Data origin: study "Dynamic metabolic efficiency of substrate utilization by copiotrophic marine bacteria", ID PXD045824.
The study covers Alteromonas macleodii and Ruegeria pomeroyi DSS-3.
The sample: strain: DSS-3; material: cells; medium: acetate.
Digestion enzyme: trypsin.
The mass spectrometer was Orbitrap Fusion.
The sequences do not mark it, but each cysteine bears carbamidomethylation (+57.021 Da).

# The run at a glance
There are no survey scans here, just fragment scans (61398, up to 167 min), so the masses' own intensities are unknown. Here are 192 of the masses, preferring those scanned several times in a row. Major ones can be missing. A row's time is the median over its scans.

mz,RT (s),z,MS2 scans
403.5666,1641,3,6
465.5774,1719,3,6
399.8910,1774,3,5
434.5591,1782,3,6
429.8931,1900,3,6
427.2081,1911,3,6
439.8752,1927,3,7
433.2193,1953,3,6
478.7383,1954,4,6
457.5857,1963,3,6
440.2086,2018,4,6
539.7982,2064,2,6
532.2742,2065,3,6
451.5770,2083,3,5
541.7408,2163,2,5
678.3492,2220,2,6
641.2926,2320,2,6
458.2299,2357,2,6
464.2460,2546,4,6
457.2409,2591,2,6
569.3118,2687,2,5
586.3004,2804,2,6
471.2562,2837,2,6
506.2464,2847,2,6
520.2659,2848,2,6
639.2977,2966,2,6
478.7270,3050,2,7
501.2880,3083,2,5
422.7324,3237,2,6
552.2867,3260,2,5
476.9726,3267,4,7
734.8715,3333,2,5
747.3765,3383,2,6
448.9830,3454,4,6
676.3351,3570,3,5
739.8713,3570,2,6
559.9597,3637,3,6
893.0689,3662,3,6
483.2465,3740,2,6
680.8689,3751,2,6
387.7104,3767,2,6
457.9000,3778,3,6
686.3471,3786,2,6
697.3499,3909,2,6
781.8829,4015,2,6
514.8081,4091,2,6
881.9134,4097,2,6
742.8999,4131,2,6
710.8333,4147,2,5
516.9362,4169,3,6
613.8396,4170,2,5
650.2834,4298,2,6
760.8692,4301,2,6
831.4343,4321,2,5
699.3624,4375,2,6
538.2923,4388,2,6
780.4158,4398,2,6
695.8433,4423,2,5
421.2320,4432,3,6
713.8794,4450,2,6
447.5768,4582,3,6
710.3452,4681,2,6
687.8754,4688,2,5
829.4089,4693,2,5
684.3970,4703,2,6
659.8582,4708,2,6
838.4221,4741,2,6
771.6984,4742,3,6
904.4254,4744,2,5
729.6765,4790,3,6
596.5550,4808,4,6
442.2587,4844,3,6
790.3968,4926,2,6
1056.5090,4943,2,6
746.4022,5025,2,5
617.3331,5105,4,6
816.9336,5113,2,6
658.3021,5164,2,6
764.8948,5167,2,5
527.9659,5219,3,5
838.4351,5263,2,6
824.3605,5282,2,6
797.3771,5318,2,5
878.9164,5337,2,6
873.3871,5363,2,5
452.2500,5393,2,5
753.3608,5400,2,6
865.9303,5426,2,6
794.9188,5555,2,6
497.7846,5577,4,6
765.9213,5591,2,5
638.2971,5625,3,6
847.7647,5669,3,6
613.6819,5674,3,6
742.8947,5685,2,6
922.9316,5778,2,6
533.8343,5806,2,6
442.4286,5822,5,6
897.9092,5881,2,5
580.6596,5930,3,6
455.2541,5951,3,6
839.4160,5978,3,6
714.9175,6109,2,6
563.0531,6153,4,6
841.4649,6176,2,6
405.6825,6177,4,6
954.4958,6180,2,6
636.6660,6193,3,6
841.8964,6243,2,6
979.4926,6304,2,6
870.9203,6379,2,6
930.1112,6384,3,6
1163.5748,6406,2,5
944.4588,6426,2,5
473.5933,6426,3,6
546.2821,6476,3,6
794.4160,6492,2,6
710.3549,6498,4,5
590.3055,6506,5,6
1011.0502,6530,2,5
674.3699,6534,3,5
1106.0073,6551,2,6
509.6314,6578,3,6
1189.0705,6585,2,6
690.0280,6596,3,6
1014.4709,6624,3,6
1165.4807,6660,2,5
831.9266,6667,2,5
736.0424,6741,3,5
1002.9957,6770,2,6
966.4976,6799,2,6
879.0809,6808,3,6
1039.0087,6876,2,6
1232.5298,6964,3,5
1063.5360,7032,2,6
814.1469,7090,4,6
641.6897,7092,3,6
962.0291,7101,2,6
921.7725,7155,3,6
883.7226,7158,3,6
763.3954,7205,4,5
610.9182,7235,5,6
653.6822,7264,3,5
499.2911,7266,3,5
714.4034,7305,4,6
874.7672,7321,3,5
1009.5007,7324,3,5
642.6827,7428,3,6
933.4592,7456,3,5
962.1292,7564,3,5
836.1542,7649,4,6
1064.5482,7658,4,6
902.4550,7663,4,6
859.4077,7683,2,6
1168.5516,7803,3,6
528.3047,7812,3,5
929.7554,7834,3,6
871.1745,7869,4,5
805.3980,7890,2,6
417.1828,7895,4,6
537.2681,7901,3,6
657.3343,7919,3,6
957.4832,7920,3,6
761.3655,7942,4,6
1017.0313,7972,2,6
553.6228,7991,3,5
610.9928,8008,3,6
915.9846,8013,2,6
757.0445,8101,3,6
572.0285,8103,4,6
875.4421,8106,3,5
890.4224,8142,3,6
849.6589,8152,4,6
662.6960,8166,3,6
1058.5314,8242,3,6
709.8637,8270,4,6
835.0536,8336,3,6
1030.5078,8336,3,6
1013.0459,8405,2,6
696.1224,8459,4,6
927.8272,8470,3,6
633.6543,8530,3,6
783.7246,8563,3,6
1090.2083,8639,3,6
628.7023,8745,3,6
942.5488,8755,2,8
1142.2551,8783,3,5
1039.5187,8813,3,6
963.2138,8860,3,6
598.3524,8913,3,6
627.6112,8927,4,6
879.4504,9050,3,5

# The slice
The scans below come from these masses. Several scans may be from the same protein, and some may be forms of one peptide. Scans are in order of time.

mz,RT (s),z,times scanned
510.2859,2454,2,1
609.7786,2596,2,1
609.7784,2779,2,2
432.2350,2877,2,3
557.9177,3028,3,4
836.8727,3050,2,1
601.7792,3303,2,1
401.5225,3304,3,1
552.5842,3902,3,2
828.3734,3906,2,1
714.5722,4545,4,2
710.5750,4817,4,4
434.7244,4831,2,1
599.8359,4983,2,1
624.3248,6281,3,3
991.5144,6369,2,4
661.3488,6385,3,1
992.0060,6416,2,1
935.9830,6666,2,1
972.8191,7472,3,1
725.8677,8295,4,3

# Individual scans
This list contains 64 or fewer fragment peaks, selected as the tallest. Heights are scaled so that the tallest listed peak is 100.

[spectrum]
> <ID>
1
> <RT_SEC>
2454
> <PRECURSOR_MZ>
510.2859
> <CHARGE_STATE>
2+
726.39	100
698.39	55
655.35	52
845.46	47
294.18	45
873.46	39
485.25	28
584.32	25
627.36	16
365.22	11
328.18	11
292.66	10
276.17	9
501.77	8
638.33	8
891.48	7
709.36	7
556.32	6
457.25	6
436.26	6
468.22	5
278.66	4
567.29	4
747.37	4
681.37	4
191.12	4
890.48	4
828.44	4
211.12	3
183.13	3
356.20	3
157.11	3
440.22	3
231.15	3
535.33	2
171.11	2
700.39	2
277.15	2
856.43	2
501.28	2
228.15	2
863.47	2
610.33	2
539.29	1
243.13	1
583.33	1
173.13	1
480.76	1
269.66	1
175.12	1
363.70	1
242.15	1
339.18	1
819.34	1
Top hit: RAQEVAAFK (prob. 99%)
Protein: NAD(P) transhydrogenase subunit alpha (pntA, Q5LPM8)
Labelled peaks: 294.18 is y2, 365.22 is y3, 436.26 is y4, 535.33 is y5, 863.47 is y8, 228.15 is b2, 356.20 is b3, 485.25 is b4, 243.13 is b4++, 584.32 is b5, 292.66 is b5++, 655.35 is b6, 328.18 is b6++, 726.39 is b7, 363.70 is b7++, 873.46 is b8, 276.17 is y2-H2O, 277.15 is y2-NH3, 211.12 is b2-NH3, 339.18 is b3-NH3, 468.22 is b4-NH3, 567.29 is b5-NH3, 638.33 is b6-NH3, 709.36 is b7-NH3, 856.43 is b8-NH3, 457.25 is a4, 556.32 is a5, 627.36 is a6, 698.39 is a7, 845.46 is a8, 501.28 is parent-H2O++, 501.77 is parent-NH3++, 171.11 is internal-VA, 242.15 is internal-VAA

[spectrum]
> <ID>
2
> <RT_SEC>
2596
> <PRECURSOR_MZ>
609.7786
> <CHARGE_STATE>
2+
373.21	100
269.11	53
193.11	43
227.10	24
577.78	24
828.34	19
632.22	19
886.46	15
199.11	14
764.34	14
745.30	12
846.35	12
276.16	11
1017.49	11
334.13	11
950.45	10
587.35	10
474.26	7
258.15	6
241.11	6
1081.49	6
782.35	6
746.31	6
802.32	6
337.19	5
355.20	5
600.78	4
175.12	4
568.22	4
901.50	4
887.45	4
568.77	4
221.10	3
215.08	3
Top hit: HMM(+15.99)TDLTPEK (prob. 99%)
Protein: NAD(P) transhydrogenase subunit alpha (pntA, Q5LPM8)
Labelled peaks: 276.16 is y2, 373.21 is y3, 474.26 is y4, 950.45 is y8, 1081.49 is y9, 269.11 is b2, 632.22 is b5, 745.30 is b6, 846.35 is b7, 258.15 is y2-H2O, 355.20 is y3-H2O, 886.46 is y8-CH4SO, 1017.49 is y9-CH4SO, 568.22 is b5-CH4SO, 782.35 is b7-CH4SO, 828.34 is b7-H2O, 241.11 is a2, 577.78 is parent-CH4SO++, 600.78 is parent-H2O++, 199.11 is internal-TP, 227.10 is internal-PE

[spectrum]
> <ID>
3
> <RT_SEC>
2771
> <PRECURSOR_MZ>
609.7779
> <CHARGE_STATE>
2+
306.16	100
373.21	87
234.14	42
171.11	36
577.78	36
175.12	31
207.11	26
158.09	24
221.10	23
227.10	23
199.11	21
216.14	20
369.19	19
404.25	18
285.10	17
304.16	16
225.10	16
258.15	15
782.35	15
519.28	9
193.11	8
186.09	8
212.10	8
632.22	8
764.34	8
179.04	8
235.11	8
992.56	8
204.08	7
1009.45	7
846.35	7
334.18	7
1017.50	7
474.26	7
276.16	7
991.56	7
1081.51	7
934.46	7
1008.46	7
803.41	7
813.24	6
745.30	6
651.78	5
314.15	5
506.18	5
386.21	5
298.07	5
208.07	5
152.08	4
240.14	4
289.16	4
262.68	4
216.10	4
Same precursor as scan 2, but 3 min later. A modification may sit on another residue here, which would move the fragments between the two sites. Recurring here: scan 2's b5, b6, b7, y2, y3, y4 and y9.
Top hit: HM(+15.99)MTDLTPEK (prob. 99%)
Protein: NAD(P) transhydrogenase subunit alpha (pntA, Q5LPM8)
Labelled peaks: 276.16 is y2, 373.21 is y3, 474.26 is y4, 803.41 is y7, 934.46 is y8, 1081.51 is y9, 285.10 is b2, 632.22 is b5, 745.30 is b6, 846.35 is b7, 258.15 is y2-H2O, 221.10 is b2-CH4SO, 782.35 is b7-CH4SO, 1008.46 is b9-CH4SO, 1009.45 is b9-CH4SO isotope

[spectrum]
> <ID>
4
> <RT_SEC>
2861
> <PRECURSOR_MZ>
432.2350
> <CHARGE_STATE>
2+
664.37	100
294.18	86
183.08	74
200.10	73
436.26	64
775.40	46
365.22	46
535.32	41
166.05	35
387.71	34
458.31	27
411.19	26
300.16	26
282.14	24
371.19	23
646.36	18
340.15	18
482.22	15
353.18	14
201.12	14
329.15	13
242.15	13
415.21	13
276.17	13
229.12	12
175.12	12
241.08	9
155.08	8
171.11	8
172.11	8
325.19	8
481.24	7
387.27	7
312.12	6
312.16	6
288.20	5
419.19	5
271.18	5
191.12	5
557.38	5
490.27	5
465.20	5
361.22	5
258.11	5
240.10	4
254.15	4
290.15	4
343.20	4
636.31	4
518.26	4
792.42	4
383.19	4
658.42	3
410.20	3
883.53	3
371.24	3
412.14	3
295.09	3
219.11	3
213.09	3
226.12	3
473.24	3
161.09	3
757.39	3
Compared with scan 1, this peptide measures about 156.10 Da lighter. Recurring here: scan 1's y2, y3, y4 and y5. Moved by the same mass: that scan's b3 to 200.10 (b2 here), b4 to 329.15 (b3 here).
Top hit: AQEVAAFK (prob. 99%)
Protein: NAD(P) transhydrogenase subunit alpha (pntA, Q5LPM8)
Labelled peaks: 294.18 is y2, 365.22 is y3, 436.26 is y4, 535.32 is y5, 664.37 is y6, 792.42 is y7, 200.10 is b2, 329.15 is b3, 276.17 is y2-H2O, 646.36 is y6-H2O, 775.40 is y7-NH3, 387.71 is y7-H2O++, 183.08 is b2-NH3, 312.12 is b3-NH3, 410.20 is b4-H2O, 411.19 is b4-NH3, 481.24 is b5-H2O, 482.22 is b5-NH3, 172.11 is a2, 171.11 is internal-VA, 191.12 is internal-AF-CO, 201.12 is internal-EV-CO, 219.11 is internal-AF, 229.12 is internal-EV, 240.10 is internal-QE-H2O, 242.15 is internal-VAA, 258.11 is internal-QE, 282.14 is internal-EVA-H2O, 290.15 is internal-AAF, 300.16 is internal-EVA, 371.19 is internal-EVAA
Probable second peptide in the scan: NCHPQTVAVIR, charge 3, m/z 432.23; its peaks: 175.12 is y1, 288.20 is y2, 387.27 is y3, 412.14 is b3, 458.31 is y4, 557.38 is y5, 658.42 is y6, 883.53 is y8

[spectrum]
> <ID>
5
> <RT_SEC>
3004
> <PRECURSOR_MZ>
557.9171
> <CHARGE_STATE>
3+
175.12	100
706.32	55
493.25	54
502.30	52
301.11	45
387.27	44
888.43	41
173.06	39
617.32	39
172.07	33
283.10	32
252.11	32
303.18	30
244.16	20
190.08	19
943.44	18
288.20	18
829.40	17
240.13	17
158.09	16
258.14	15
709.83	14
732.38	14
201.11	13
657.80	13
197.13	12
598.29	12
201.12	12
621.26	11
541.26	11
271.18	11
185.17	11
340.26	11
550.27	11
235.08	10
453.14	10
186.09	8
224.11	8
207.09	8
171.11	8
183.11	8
Top hit: DGQINHNM(+15.99)EDDVIR (prob. 99%)
Protein: NAD(P) transhydrogenase subunit alpha (pntA, Q5LPM8)
Labelled peaks: 175.12 is y1, 288.20 is y2, 387.27 is y3, 502.30 is y4, 617.32 is y5, 173.06 is b2, 301.11 is b3, 158.09 is y1-NH3, 271.18 is y2-NH3, 829.40 is y7-CH4SO, 943.44 is y8-CH4SO, 621.26 is y10-NH3++, 283.10 is b3-H2O, 186.09 is internal-GQ, 224.11 is internal-NH-CO, 252.11 is internal-NH

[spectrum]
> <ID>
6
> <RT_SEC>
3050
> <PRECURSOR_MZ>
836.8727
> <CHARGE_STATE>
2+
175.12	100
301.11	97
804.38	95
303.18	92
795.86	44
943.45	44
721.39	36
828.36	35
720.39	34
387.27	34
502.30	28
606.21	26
Top hit: DGQINHNM(+15.99)EDDVIR at M+1 (prob. 85%)
Protein: NAD(P) transhydrogenase subunit alpha (pntA, Q5LPM8)
Labelled peaks: 175.12 is y1, 387.27 is y3, 502.30 is y4, 301.11 is b3, 943.45 is y8-CH4SO, 804.38 is parent-CH4SO++

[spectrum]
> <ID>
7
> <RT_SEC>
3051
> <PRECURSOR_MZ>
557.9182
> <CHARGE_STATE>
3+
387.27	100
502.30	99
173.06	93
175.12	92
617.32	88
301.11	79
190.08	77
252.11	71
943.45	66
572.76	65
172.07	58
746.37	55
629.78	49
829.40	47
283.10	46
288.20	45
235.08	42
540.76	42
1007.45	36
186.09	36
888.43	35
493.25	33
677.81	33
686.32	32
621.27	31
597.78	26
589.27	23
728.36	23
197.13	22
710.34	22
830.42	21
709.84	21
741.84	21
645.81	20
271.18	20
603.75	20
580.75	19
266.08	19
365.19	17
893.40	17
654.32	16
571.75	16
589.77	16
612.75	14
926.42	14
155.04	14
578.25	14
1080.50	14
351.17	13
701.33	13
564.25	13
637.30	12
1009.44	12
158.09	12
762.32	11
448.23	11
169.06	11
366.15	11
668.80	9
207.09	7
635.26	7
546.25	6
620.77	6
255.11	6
Same precursor as scan 5. Shared peaks include that scan's b2, b3, y1, y2, y3, y4 and y5.
Top hit: DGQINHNM(+15.99)EDDVIR (prob. 99%)
Protein: NAD(P) transhydrogenase subunit alpha (pntA, Q5LPM8)
Labelled peaks: 175.12 is y1, 288.20 is y2, 387.27 is y3, 502.30 is y4, 617.32 is y5, 746.37 is y6, 893.40 is y7, 1007.45 is y8, 572.76 is y9++, 629.78 is y10++, 686.32 is y11++, 173.06 is b2, 301.11 is b3, 158.09 is y1-NH3, 271.18 is y2-NH3, 728.36 is y6-H2O, 829.40 is y7-CH4SO, 943.45 is y8-CH4SO, 1080.50 is y9-CH4SO, 540.76 is y9-CH4SO++, 564.25 is y9-NH3++, 597.78 is y10-CH4SO++, 620.77 is y10-H2O++, 621.27 is y10-NH3++, 654.32 is y11-CH4SO++, 677.81 is y11-NH3++, 741.84 is y12-NH3++, 155.04 is b2-H2O, 283.10 is b3-H2O, 762.32 is b7-NH3, 186.09 is internal-GQ, 252.11 is internal-NH, 365.19 is internal-INH, 366.15 is internal-NHN

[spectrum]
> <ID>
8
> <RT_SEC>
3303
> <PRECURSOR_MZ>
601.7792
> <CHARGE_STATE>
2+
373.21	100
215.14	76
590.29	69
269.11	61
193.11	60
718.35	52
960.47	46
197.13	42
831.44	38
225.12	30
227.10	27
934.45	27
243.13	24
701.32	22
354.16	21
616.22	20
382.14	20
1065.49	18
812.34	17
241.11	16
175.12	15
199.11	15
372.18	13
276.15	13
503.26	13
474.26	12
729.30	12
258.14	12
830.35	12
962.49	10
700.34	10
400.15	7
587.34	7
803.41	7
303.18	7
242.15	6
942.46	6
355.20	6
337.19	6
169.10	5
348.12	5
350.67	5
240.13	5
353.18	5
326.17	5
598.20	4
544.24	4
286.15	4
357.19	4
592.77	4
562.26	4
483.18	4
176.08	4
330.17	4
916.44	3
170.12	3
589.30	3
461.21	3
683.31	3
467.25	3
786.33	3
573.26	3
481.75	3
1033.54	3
Compared with scan 3, the neutral mass is about 16.00 Da lighter. Recurring here: scan 3's y2, y3, y4, y7 and y8. Shifted by that mass: that scan's b2 to 269.11, b5 to 616.22, b6 to 729.30, b7 to 830.35, y9 to 1065.49.
Top hit: HMMTDLTPEK (prob. 99%)
Protein: NAD(P) transhydrogenase subunit alpha (pntA, Q5LPM8)
Labelled peaks: 276.15 is y2, 373.21 is y3, 474.26 is y4, 587.34 is y5, 803.41 is y7, 934.45 is y8, 1065.49 is y9, 269.11 is b2, 400.15 is b3, 616.22 is b5, 729.30 is b6, 830.35 is b7, 258.14 is y2-H2O, 916.44 is y8-H2O, 382.14 is b3-H2O, 483.18 is b4-H2O, 812.34 is b7-H2O, 241.11 is a2, 592.77 is parent-H2O++, 330.17 is internal-TDL, 348.12 is internal-MTD, 461.21 is internal-MTDL
Probable second peptide in the scan: EIELQSEAQR, charge 2, m/z 601.80; its peaks: 175.12 is y1, 243.13 is b2, 303.18 is y2, 372.18 is b3, 503.26 is y4, 590.29 is y5, 718.35 is y6, 831.44 is y7, 960.47 is y8

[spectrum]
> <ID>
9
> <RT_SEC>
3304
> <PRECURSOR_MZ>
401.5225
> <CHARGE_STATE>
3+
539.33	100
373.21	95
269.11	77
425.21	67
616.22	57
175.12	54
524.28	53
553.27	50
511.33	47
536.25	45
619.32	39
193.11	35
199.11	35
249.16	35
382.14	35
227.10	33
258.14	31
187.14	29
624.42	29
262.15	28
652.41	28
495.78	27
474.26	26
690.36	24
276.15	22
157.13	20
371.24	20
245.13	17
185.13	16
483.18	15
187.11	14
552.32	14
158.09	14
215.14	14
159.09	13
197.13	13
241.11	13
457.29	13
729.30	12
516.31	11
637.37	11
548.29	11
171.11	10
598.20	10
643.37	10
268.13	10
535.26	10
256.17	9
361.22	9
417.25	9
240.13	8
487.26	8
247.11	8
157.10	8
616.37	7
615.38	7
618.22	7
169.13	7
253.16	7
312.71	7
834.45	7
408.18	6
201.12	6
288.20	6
The same neutral mass as scan 8, at another charge and at about the same time. The peaks in common include scan 8's b2, b5, b6, y2, y3 and y4.
Top hit: HMMTDLTPEK (prob. 99%)
Protein: NAD(P) transhydrogenase subunit alpha (pntA, Q5LPM8)
Labelled peaks: 276.15 is y2, 373.21 is y3, 187.11 is y3++, 474.26 is y4, 269.11 is b2, 616.22 is b5, 729.30 is b6, 258.14 is y2-H2O, 382.14 is b3-H2O, 483.18 is b4-H2O, 241.11 is a2

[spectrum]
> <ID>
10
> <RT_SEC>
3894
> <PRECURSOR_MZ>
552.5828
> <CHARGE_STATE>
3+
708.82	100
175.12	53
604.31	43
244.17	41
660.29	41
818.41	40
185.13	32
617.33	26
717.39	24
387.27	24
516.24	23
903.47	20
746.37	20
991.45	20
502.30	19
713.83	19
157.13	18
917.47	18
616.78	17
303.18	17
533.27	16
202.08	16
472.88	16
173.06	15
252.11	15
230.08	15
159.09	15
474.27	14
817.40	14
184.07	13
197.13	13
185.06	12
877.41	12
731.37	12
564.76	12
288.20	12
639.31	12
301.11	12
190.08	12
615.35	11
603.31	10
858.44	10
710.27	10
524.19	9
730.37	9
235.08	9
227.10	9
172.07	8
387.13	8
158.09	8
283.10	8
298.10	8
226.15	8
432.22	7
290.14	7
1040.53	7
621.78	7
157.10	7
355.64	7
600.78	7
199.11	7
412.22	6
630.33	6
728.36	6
Against scan 5, the neutral mass is about 16.00 Da lighter. Recurring here: scan 5's b2, b3, y1, y2, y3, y4 and y5.
Top hit: DGQINHNMEDDVIR (prob. 90%)
Protein: NAD(P) transhydrogenase subunit alpha (pntA, Q5LPM8)
Labelled peaks: 175.12 is y1, 288.20 is y2, 387.27 is y3, 502.30 is y4, 617.33 is y5, 746.37 is y6, 877.41 is y7, 991.45 is y8, 564.76 is y9++, 621.78 is y10++, 173.06 is b2, 301.11 is b3, 158.09 is y1-NH3, 728.36 is y6-H2O, 283.10 is b3-H2O

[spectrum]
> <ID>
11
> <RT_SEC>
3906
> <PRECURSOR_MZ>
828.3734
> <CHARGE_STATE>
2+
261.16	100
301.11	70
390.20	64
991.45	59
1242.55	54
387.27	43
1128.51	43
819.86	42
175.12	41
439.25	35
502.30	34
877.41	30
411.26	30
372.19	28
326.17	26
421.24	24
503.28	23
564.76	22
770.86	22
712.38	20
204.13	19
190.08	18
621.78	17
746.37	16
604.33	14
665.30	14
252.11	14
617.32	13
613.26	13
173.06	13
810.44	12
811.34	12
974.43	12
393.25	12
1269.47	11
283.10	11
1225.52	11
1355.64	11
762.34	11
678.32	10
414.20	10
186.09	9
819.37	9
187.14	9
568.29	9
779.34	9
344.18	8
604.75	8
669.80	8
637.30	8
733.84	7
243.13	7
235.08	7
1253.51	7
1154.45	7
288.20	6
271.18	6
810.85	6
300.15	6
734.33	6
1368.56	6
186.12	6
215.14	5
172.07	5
Same neutral mass as scan 10, at another charge and at about the same time. Recurring here: scan 10's y3, y4, y5, y6, y7, y8, y9++ and y10++.
Top hit: DGQINHNMEDDVIR (prob. 99%)
Protein: NAD(P) transhydrogenase subunit alpha (pntA, Q5LPM8)
Labelled peaks: 175.12 is y1, 288.20 is y2, 387.27 is y3, 502.30 is y4, 617.32 is y5, 746.37 is y6, 877.41 is y7, 991.45 is y8, 1128.51 is y9, 564.76 is y9++, 1242.55 is y10, 621.78 is y10++, 1355.64 is y11, 678.32 is y11++, 770.86 is y13++, 173.06 is b2, 301.11 is b3, 414.20 is b4, 665.30 is b6, 779.34 is b7, 1154.45 is b10, 1269.47 is b11, 1368.56 is b12, 271.18 is y2-NH3, 974.43 is y8-NH3, 1225.52 is y10-NH3, 613.26 is y10-NH3++, 669.80 is y11-NH3++, 733.84 is y12-NH3++, 283.10 is b3-H2O, 637.30 is a6, 819.37 is parent-H2O++, 819.86 is parent-NH3++, 186.09 is internal-GQ, 252.11 is internal-NH

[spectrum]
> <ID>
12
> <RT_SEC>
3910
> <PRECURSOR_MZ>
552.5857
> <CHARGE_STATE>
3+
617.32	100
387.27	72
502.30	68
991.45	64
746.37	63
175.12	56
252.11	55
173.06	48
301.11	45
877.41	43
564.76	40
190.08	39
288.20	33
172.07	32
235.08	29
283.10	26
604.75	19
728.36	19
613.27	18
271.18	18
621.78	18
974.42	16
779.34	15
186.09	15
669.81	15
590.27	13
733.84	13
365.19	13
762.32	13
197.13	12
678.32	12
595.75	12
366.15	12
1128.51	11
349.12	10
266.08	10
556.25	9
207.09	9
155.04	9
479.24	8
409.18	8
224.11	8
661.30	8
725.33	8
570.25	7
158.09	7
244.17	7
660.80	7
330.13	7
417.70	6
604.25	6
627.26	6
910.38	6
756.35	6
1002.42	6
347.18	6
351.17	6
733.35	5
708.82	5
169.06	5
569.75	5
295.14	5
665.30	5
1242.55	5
The same neutral mass as scan 11, at another charge and at about the same time. Shared peaks include scan 11's y6, y7, y8, y9, y9++, y10, y10++ and y11++.
Top hit: DGQINHNMEDDVIR (prob. 99%)
Protein: NAD(P) transhydrogenase subunit alpha (pntA, Q5LPM8)
Labelled peaks: 175.12 is y1, 288.20 is y2, 387.27 is y3, 502.30 is y4, 617.32 is y5, 746.37 is y6, 877.41 is y7, 991.45 is y8, 1128.51 is y9, 564.76 is y9++, 1242.55 is y10, 621.78 is y10++, 678.32 is y11++, 173.06 is b2, 301.11 is b3, 665.30 is b6, 779.34 is b7, 910.38 is b8, 158.09 is y1-NH3, 271.18 is y2-NH3, 728.36 is y6-H2O, 974.42 is y8-NH3, 556.25 is y9-NH3++, 613.27 is y10-NH3++, 669.81 is y11-NH3++, 733.35 is y12-H2O++, 733.84 is y12-NH3++, 155.04 is b2-H2O, 283.10 is b3-H2O, 762.32 is b7-NH3, 186.09 is internal-GQ, 224.11 is internal-NH-CO, 252.11 is internal-NH, 330.13 is internal-DDV, 365.19 is internal-INH, 366.15 is internal-NHN, 479.24 is internal-INHN

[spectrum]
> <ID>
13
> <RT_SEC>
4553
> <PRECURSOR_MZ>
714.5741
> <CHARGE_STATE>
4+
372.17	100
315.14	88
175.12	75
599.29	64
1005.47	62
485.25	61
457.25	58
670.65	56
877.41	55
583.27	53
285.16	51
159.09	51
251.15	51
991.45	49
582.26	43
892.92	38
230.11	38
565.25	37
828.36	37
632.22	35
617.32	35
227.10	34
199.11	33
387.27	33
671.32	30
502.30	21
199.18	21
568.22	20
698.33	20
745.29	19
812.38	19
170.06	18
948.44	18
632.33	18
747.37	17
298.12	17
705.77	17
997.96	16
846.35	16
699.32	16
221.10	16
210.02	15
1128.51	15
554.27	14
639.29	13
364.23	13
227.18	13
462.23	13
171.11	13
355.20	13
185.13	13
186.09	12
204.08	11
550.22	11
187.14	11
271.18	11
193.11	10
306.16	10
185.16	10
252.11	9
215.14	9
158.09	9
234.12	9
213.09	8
Top hit: HM(+15.99)MTDLTPEKDGQINHNMEDDVIR (prob. 50%); or HMM(+15.99)TDLTPEKDGQINHNMEDDVIR (prob. 40%)
Positional isomers that this scan does not fully resolve.
Protein: NAD(P) transhydrogenase subunit alpha (pntA, Q5LPM8)
Labelled peaks (best match): 175.12 is y1, 387.27 is y3, 502.30 is y4, 617.32 is y5, 877.41 is y7, 991.45 is y8, 1128.51 is y9, 828.36 is y14++, 1005.47 is y17++, 670.65 is y17+++, 632.22 is b5, 745.29 is b6, 846.35 is b7, 158.09 is y1-NH3, 271.18 is y2-NH3, 948.44 is y16-NH3++, 221.10 is b2-CH4SO, 568.22 is b5-CH4SO, 355.20 is internal-PEK

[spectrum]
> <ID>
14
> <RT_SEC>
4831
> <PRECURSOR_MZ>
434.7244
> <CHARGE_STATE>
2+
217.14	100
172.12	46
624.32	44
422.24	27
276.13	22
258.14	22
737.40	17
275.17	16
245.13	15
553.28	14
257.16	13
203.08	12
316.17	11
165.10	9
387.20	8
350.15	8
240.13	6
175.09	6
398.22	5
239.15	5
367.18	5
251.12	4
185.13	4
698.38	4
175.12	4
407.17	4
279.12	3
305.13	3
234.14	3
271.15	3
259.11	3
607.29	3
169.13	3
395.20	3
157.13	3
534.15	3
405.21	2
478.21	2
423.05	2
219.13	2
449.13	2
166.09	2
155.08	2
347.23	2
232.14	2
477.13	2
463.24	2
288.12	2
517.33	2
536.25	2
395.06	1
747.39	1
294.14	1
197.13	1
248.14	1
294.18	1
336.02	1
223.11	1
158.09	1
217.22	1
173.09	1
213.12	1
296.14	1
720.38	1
Top hit: MLAMFQK (prob. 99%)
Protein: NAD(P) transhydrogenase subunit alpha (pntA, Q5LPM8)
Labelled peaks: 275.17 is y2, 422.24 is y3, 553.28 is y4, 624.32 is y5, 737.40 is y6, 245.13 is b2, 316.17 is b3, 257.16 is y2-H2O, 258.14 is y2-NH3, 405.21 is y3-NH3, 536.25 is y4-NH3, 607.29 is y5-NH3, 720.38 is y6-NH3, 217.14 is a2, 157.13 is internal-LA-CO, 175.09 is internal-AM-CO, 185.13 is internal-LA, 203.08 is internal-AM, 248.14 is internal-FQ-CO, 251.12 is internal-MF-CO, 276.13 is internal-FQ, 279.12 is internal-MF, 350.15 is internal-AMF, 407.17 is internal-MFQ, 463.24 is internal-LAMF, 478.21 is internal-AMFQ

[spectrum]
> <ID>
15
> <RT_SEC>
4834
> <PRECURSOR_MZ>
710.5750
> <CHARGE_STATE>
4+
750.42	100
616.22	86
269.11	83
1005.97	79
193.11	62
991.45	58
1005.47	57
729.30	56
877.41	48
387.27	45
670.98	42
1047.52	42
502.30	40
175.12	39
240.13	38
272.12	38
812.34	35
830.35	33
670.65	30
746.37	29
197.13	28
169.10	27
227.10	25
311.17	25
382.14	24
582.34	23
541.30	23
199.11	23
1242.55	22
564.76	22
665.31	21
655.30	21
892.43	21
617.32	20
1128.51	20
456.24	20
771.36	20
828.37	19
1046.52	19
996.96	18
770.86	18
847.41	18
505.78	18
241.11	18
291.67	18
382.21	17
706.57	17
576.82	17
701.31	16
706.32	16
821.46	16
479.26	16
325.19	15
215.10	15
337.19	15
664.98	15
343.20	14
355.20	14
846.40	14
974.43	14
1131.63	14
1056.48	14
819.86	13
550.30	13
Against scan 12, the neutral mass is about 1183.54 Da heavier. The peaks in common include that scan's y4, y5, y6, y7, y8, y9, y9++ and y10.
Top hit: HMMTDLTPEKDGQINHNMEDDVIR (prob. 99%)
Protein: NAD(P) transhydrogenase subunit alpha (pntA, Q5LPM8)
Labelled peaks: 175.12 is y1, 387.27 is y3, 502.30 is y4, 617.32 is y5, 746.37 is y6, 877.41 is y7, 991.45 is y8, 1128.51 is y9, 564.76 is y9++, 1242.55 is y10, 770.86 is y13++, 828.37 is y14++, 892.43 is y15++, 1005.47 is y17++, 670.65 is y17+++, 269.11 is b2, 616.22 is b5, 729.30 is b6, 830.35 is b7, 974.43 is y8-NH3, 819.86 is y14-NH3++, 996.96 is y17-NH3++, 382.14 is b3-H2O, 812.34 is b7-H2O, 241.11 is a2, 701.31 is a6, 706.32 is parent-NH3++++, 199.11 is internal-TP, 215.10 is internal-DV, 227.10 is internal-PE, 337.19 is internal-PEK-H2O, 355.20 is internal-PEK, 456.24 is internal-TPEK, 655.30 is internal-PEKDGQ, 670.98 is y17+++ isotope, 706.57 is parent-NH3++++ isotope, 771.36 is y13++ isotope, 1005.97 is y17++ isotope

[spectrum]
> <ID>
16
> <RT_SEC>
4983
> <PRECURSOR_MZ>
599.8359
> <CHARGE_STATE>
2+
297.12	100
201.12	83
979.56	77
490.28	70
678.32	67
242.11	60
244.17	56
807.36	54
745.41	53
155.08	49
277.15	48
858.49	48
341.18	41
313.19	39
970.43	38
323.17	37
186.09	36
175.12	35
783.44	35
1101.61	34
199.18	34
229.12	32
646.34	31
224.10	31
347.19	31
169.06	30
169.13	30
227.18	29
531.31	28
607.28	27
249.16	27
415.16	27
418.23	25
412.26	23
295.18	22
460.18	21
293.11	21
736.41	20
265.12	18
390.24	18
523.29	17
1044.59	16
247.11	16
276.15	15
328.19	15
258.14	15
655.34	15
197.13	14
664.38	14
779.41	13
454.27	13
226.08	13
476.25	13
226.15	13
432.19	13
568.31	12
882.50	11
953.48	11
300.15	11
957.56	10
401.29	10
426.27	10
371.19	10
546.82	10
Top hit: PGSVIVDLAAEK (prob. 99%)
Protein: NAD(P) transhydrogenase subunit alpha (pntA, Q5LPM8)
Labelled peaks: 276.15 is y2, 347.19 is y3, 418.23 is y4, 531.31 is y5, 646.34 is y6, 745.41 is y7, 858.49 is y8, 957.56 is y9, 1044.59 is y10, 1101.61 is y11, 155.08 is b2, 242.11 is b3, 341.18 is b4, 454.27 is b5, 258.14 is y2-H2O, 224.10 is b3-H2O, 323.17 is b4-H2O, 313.19 is a4, 426.27 is a5, 300.15 is internal-DLA, 328.19 is internal-IVD, 371.19 is internal-DLAA

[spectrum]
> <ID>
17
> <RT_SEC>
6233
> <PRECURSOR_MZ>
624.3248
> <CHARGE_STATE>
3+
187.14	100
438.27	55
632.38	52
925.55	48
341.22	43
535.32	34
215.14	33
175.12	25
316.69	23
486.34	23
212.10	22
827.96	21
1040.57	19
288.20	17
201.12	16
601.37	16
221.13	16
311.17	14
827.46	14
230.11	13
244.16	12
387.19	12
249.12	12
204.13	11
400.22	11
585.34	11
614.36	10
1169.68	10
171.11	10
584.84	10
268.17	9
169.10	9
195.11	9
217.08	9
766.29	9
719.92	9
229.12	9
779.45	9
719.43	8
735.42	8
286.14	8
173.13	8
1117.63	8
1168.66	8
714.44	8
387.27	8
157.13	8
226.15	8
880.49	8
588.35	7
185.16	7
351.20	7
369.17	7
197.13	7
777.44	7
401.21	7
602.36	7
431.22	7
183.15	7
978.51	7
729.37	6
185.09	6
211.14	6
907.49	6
Top hit: GATVTFEGDITFPPPPPK (prob. 90%)
Protein: NAD(P) transhydrogenase subunit alpha (pntA, Q5LPM8)
Labelled peaks: 244.16 is y2, 341.22 is y3, 171.11 is y3++, 438.27 is y4, 535.32 is y5, 268.17 is y5++, 632.38 is y6, 316.69 is y6++, 779.45 is y7, 880.49 is y8, 230.11 is b3, 226.15 is y2-H2O, 212.10 is b3-H2O, 311.17 is b4-H2O, 286.14 is internal-GDI, 387.19 is internal-GDIT
Probable second peptide in the scan: TLTDLGVKDPNLDVLVR, charge 3, m/z 623.35; its peaks: 175.12 is y1, 215.14 is b2, 387.27 is y3, 486.34 is y4, 601.37 is y5, 925.55 is y8, 1040.57 is y9

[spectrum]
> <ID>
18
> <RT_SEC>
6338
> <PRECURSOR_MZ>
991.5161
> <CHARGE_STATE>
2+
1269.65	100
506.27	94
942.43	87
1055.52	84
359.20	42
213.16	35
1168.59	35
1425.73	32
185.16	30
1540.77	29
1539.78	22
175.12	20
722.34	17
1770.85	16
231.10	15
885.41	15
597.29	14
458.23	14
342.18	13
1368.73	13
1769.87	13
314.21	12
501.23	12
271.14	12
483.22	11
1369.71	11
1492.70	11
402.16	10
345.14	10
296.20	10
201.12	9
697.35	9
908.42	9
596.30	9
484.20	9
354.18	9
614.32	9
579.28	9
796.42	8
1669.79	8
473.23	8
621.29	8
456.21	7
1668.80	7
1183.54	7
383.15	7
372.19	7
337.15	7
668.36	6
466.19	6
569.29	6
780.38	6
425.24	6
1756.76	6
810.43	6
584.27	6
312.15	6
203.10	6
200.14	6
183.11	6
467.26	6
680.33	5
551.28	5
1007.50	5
Top hit: IVTENGVTIIGYTDFPSR (prob. 99%)
Protein: NAD(P) transhydrogenase subunit alpha (pntA, Q5LPM8)
Labelled peaks: 175.12 is y1, 359.20 is y3, 506.27 is y4, 621.29 is y5, 722.34 is y6, 885.41 is y7, 942.43 is y8, 1055.52 is y9, 1168.59 is y10, 1269.65 is y11, 1368.73 is y12, 1425.73 is y13, 1539.78 is y14, 1668.80 is y15, 1769.87 is y16, 213.16 is b2, 314.21 is b3, 614.32 is b6, 342.18 is y3-NH3, 296.20 is b3-H2O, 425.24 is b4-H2O, 596.30 is b6-H2O, 597.29 is b6-NH3, 796.42 is b8-H2O, 185.16 is a2, 183.11 is internal-VT-H2O, 201.12 is internal-VT, 203.10 is internal-TE-CO, 231.10 is internal-TE, 271.14 is internal-NGV, 345.14 is internal-TEN, 372.19 is internal-NGVT, 402.16 is internal-TENG, 1540.77 is y14 isotope, 1669.79 is y15 isotope

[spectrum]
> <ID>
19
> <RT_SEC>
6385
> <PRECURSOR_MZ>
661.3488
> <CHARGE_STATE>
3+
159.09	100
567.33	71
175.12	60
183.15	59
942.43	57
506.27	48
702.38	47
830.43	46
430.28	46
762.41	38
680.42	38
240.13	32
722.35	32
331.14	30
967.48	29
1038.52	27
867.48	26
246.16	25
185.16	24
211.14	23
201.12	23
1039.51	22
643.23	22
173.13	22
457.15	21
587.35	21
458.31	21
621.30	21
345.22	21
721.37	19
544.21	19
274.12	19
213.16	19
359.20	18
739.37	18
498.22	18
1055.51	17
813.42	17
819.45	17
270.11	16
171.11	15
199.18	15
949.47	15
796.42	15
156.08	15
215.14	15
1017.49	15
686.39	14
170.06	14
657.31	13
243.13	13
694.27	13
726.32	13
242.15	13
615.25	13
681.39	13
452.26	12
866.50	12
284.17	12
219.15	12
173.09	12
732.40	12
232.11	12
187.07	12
Same neutral mass as scan 18, at another charge. The peaks in common include scan 18's b2, y1, y3, y4, y5, y6, y8 and y9.
Top hit: IVTENGVTIIGYTDFPSR (prob. 90%)
Protein: NAD(P) transhydrogenase subunit alpha (pntA, Q5LPM8)
Labelled peaks: 175.12 is y1, 359.20 is y3, 506.27 is y4, 621.30 is y5, 722.35 is y6, 942.43 is y8, 1055.51 is y9, 213.16 is b2, 796.42 is b8-H2O, 185.16 is a2
Probable second peptide in the scan: EAIRPGDLDALQDEIGIR, charge 3, m/z 661.02; its peaks: 345.22 is y3, 458.31 is y4, 587.35 is y5, 702.38 is y6, 739.37 is b7, 830.43 is y7, 967.48 is b9, 1038.52 is b10

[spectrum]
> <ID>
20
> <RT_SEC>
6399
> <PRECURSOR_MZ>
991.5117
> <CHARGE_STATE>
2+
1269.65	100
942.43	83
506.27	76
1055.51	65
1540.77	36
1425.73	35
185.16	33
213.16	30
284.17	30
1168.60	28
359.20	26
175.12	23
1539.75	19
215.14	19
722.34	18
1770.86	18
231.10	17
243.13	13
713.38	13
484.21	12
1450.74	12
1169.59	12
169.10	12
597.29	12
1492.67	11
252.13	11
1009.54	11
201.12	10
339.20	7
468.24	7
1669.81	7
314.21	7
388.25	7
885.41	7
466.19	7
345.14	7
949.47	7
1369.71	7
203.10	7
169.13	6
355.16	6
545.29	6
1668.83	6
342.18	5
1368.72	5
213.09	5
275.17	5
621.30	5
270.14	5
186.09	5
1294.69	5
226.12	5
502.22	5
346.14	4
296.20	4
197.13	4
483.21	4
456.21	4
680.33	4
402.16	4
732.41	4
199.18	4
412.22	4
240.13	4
The same precursor as scan 18. Recurring here: that scan's y8, y9, y10, y11, y12, y13, y14 and y15.
Top hit: IVTENGVTIIGYTDFPSR (prob. 99%)
Protein: NAD(P) transhydrogenase subunit alpha (pntA, Q5LPM8)
Labelled peaks: 175.12 is y1, 359.20 is y3, 506.27 is y4, 621.30 is y5, 722.34 is y6, 885.41 is y7, 942.43 is y8, 1055.51 is y9, 1168.60 is y10, 1269.65 is y11, 1368.72 is y12, 1425.73 is y13, 1539.75 is y14, 1668.83 is y15, 213.16 is b2, 314.21 is b3, 713.38 is b7, 342.18 is y3-NH3, 296.20 is b3-H2O, 597.29 is b6-NH3, 185.16 is a2, 197.13 is internal-TI-H2O, 201.12 is internal-VT, 203.10 is internal-TE-CO, 213.09 is internal-TE-H2O, 215.14 is internal-TI, 231.10 is internal-TE, 345.14 is internal-TEN, 402.16 is internal-TENG, 1369.71 is y12 isotope

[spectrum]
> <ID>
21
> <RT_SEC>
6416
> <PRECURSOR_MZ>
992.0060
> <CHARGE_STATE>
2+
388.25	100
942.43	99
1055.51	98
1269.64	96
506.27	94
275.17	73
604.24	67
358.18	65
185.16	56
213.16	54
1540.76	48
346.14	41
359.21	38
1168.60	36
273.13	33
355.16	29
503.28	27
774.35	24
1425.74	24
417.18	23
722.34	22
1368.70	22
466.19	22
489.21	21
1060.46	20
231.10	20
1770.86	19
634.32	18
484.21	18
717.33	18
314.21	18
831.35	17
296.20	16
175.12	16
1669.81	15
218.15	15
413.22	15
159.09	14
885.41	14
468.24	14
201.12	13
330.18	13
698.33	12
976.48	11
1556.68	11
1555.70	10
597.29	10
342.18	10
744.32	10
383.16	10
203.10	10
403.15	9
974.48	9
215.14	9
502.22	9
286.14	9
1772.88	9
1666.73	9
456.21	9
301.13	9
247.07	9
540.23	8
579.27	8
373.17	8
Compared with scan 19, the neutral mass is about 0.97 Da heavier. Shared peaks include scan 19's b2, y1, y4, y6, y8 and y9.
Top hit: IVTEN(+0.98)GVTIIGYTDFPSR (prob. 99%)
Protein: NAD(P) transhydrogenase subunit alpha (pntA, Q5LPM8)
Labelled peaks: 175.12 is y1, 506.27 is y4, 722.34 is y6, 885.41 is y7, 942.43 is y8, 1055.51 is y9, 1168.60 is y10, 1269.64 is y11, 1368.70 is y12, 1425.74 is y13, 1540.76 is y14, 1669.81 is y15, 1770.86 is y16, 213.16 is b2, 314.21 is b3, 342.18 is y3-NH3, 296.20 is b3-H2O, 597.29 is b6-H2O, 185.16 is a2, 201.12 is internal-VT, 203.10 is internal-TE-CO, 215.14 is internal-TI, 231.10 is internal-TE, 373.17 is internal-N(+0.98)GVT

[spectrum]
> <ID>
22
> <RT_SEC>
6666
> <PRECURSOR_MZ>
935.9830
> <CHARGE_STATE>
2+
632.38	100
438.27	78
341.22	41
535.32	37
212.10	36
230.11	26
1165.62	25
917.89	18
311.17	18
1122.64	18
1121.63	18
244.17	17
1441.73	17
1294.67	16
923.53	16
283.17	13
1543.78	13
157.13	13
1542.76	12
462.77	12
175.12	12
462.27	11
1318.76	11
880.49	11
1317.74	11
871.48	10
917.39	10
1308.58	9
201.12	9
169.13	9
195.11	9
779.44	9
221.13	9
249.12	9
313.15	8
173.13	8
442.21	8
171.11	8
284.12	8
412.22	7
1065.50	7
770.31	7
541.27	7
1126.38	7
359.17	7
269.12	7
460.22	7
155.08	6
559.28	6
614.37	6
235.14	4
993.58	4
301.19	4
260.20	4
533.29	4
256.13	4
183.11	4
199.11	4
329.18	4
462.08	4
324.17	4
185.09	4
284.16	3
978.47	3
The same neutral mass as scan 17, at another charge, but 7 min later. Recurring here: that scan's b3, y2, y3, y4, y5, y6, y7 and y8.
Top hit: GATVTFEGDITFPPPPPK (prob. 99%)
Protein: NAD(P) transhydrogenase subunit alpha (pntA, Q5LPM8)
Labelled peaks: 244.17 is y2, 341.22 is y3, 438.27 is y4, 535.32 is y5, 632.38 is y6, 779.44 is y7, 880.49 is y8, 993.58 is y9, 1165.62 is y11, 1294.67 is y12, 1441.73 is y13, 230.11 is b3, 329.18 is b4, 212.10 is b3-H2O, 311.17 is b4-H2O, 412.22 is b5-H2O, 559.28 is b6-H2O, 301.19 is a4, 173.13 is internal-TV-CO, 183.11 is internal-TV-H2O, 195.11 is internal-PP, 201.12 is internal-TV, 221.13 is internal-TF-CO, 249.12 is internal-TF

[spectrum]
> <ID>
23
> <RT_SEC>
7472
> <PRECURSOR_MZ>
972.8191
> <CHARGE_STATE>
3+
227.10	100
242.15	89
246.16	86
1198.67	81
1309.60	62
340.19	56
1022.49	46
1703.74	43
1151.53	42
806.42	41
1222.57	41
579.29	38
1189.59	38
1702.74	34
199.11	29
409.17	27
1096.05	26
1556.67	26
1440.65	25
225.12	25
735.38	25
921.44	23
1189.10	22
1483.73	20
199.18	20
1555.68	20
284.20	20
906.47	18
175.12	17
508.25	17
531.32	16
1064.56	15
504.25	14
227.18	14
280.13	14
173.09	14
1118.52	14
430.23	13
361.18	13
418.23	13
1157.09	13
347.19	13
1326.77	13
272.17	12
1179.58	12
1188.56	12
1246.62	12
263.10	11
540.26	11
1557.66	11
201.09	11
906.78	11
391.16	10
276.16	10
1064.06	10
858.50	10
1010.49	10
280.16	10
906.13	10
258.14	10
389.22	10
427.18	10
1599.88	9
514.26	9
Against scan 16, the neutral mass is about 1717.78 Da heavier. Recurring here: scan 16's y2, y3, y4, y5 and y8.
Top hit: EAPELWTEDM(+15.99)VAAMKPGSVIVDLAAEK (prob. 80%); or EAPELWTEDMVAAM(+15.99)KPGSVIVDLAAEK (prob. 10%)
Positional isomers that this scan does not fully resolve.
Protein: NAD(P) transhydrogenase subunit alpha (pntA, Q5LPM8)
Labelled peaks (best match): 276.16 is y2, 347.19 is y3, 418.23 is y4, 531.32 is y5, 858.50 is y8, 1198.67 is y12, 1326.77 is y13, 1599.88 is y16, 1096.05 is y21++, 1189.10 is y22++, 906.13 is y25+++, 201.09 is b2, 427.18 is b4, 540.26 is b5, 258.14 is y2-H2O, 1064.06 is y21-CH4SO++, 1157.09 is y22-CH4SO++, 280.13 is b3-H2O, 409.17 is b4-H2O, 173.09 is a2, 906.47 is y25+++ isotope, 1064.56 is y21-CH4SO++ isotope, 1189.59 is y22++ isotope
Probable second peptide in the scan: LQFDMSAETDAGVAFDAR, charge 2, m/z 972.44; its peaks: 175.12 is y1, 242.15 is b2, 246.16 is y2, 361.18 is y3, 389.22 is b3, 504.25 is b4, 508.25 is y4, 579.29 is y5, 735.38 is y7, 806.42 is y8, 921.44 is y9, 1022.49 is y10, 1151.53 is y11, 1222.57 is y12, 1309.60 is y13, 1440.65 is y14, 1555.68 is y15, 1702.74 is y16

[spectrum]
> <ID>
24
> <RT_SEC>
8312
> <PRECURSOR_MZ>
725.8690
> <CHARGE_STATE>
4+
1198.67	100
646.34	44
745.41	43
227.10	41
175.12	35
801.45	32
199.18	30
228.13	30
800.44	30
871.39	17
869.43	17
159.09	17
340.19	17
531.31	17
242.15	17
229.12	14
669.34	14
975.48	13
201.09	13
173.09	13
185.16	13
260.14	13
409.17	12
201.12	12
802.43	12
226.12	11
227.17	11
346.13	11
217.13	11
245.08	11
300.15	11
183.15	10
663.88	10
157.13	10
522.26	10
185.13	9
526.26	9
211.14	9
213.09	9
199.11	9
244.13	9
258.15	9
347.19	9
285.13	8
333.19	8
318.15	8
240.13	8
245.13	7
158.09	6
Relative to scan 16, the neutral mass is about 1701.79 Da heavier. Shared peaks include scan 16's y3, y5, y6 and y7.
Top hit: EAPELWTEDMVAAMKPGSVIVDLAAEK (prob. 90%)
Protein: NAD(P) transhydrogenase subunit alpha (pntA, Q5LPM8)
Labelled peaks: 347.19 is y3, 531.31 is y5, 646.34 is y6, 745.41 is y7, 1198.67 is y12, 663.88 is y13++, 800.44 is y16++, 201.09 is b2, 258.15 is y2-H2O, 409.17 is b4-H2O, 522.26 is b5-H2O, 173.09 is a2, 226.12 is internal-GSV-H2O, 242.15 is internal-VAA, 244.13 is internal-GSV, 300.15 is internal-DLA, 340.19 is internal-PEL, 346.13 is internal-TED, 526.26 is internal-PELW, 159.09 is Imm-W

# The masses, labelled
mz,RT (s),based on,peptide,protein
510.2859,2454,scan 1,RAQEVAAFK,pntA
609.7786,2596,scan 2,HMM(+15.99)TDLTPEK,pntA
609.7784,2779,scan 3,HM(+15.99)MTDLTPEK,pntA
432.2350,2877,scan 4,AQEVAAFK,pntA
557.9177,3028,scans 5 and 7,DGQINHNM(+15.99)EDDVIR,pntA
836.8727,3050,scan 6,DGQINHNM(+15.99)EDDVIR at M+1,pntA
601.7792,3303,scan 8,HMMTDLTPEK,pntA
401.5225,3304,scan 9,HMMTDLTPEK,pntA
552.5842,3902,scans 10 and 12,DGQINHNMEDDVIR,pntA
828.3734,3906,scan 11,DGQINHNMEDDVIR,pntA
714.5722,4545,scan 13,HM(+15.99)MTDLTPEKDGQINHNMEDDVIR (site uncertain),pntA
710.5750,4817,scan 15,HMMTDLTPEKDGQINHNMEDDVIR,pntA
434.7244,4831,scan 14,MLAMFQK,pntA
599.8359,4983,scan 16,PGSVIVDLAAEK,pntA
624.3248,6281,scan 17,GATVTFEGDITFPPPPPK,pntA
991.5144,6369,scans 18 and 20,IVTENGVTIIGYTDFPSR,pntA
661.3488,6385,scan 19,IVTENGVTIIGYTDFPSR,pntA
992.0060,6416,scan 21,IVTEN(+0.98)GVTIIGYTDFPSR,pntA
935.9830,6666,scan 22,GATVTFEGDITFPPPPPK,pntA
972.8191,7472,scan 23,EAPELWTEDM(+15.99)VAAMKPGSVIVDLAAEK (site uncertain),pntA
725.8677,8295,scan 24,EAPELWTEDMVAAMKPGSVIVDLAAEK,pntA

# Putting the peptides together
- Scans 1, 2, 3, 4, 5, 6, 7, 8, 9, 10, 11, 12, 13, 14, 15, 16, 17, 18, 19, 20, 21, 22, 23 and 24: 10 peptides of NAD(P) transhydrogenase subunit alpha (pntA, Q5LPM8). These scans cover residues 267-293, 306-323, 338-379, 400-408 and 516-522 of its 523 residues.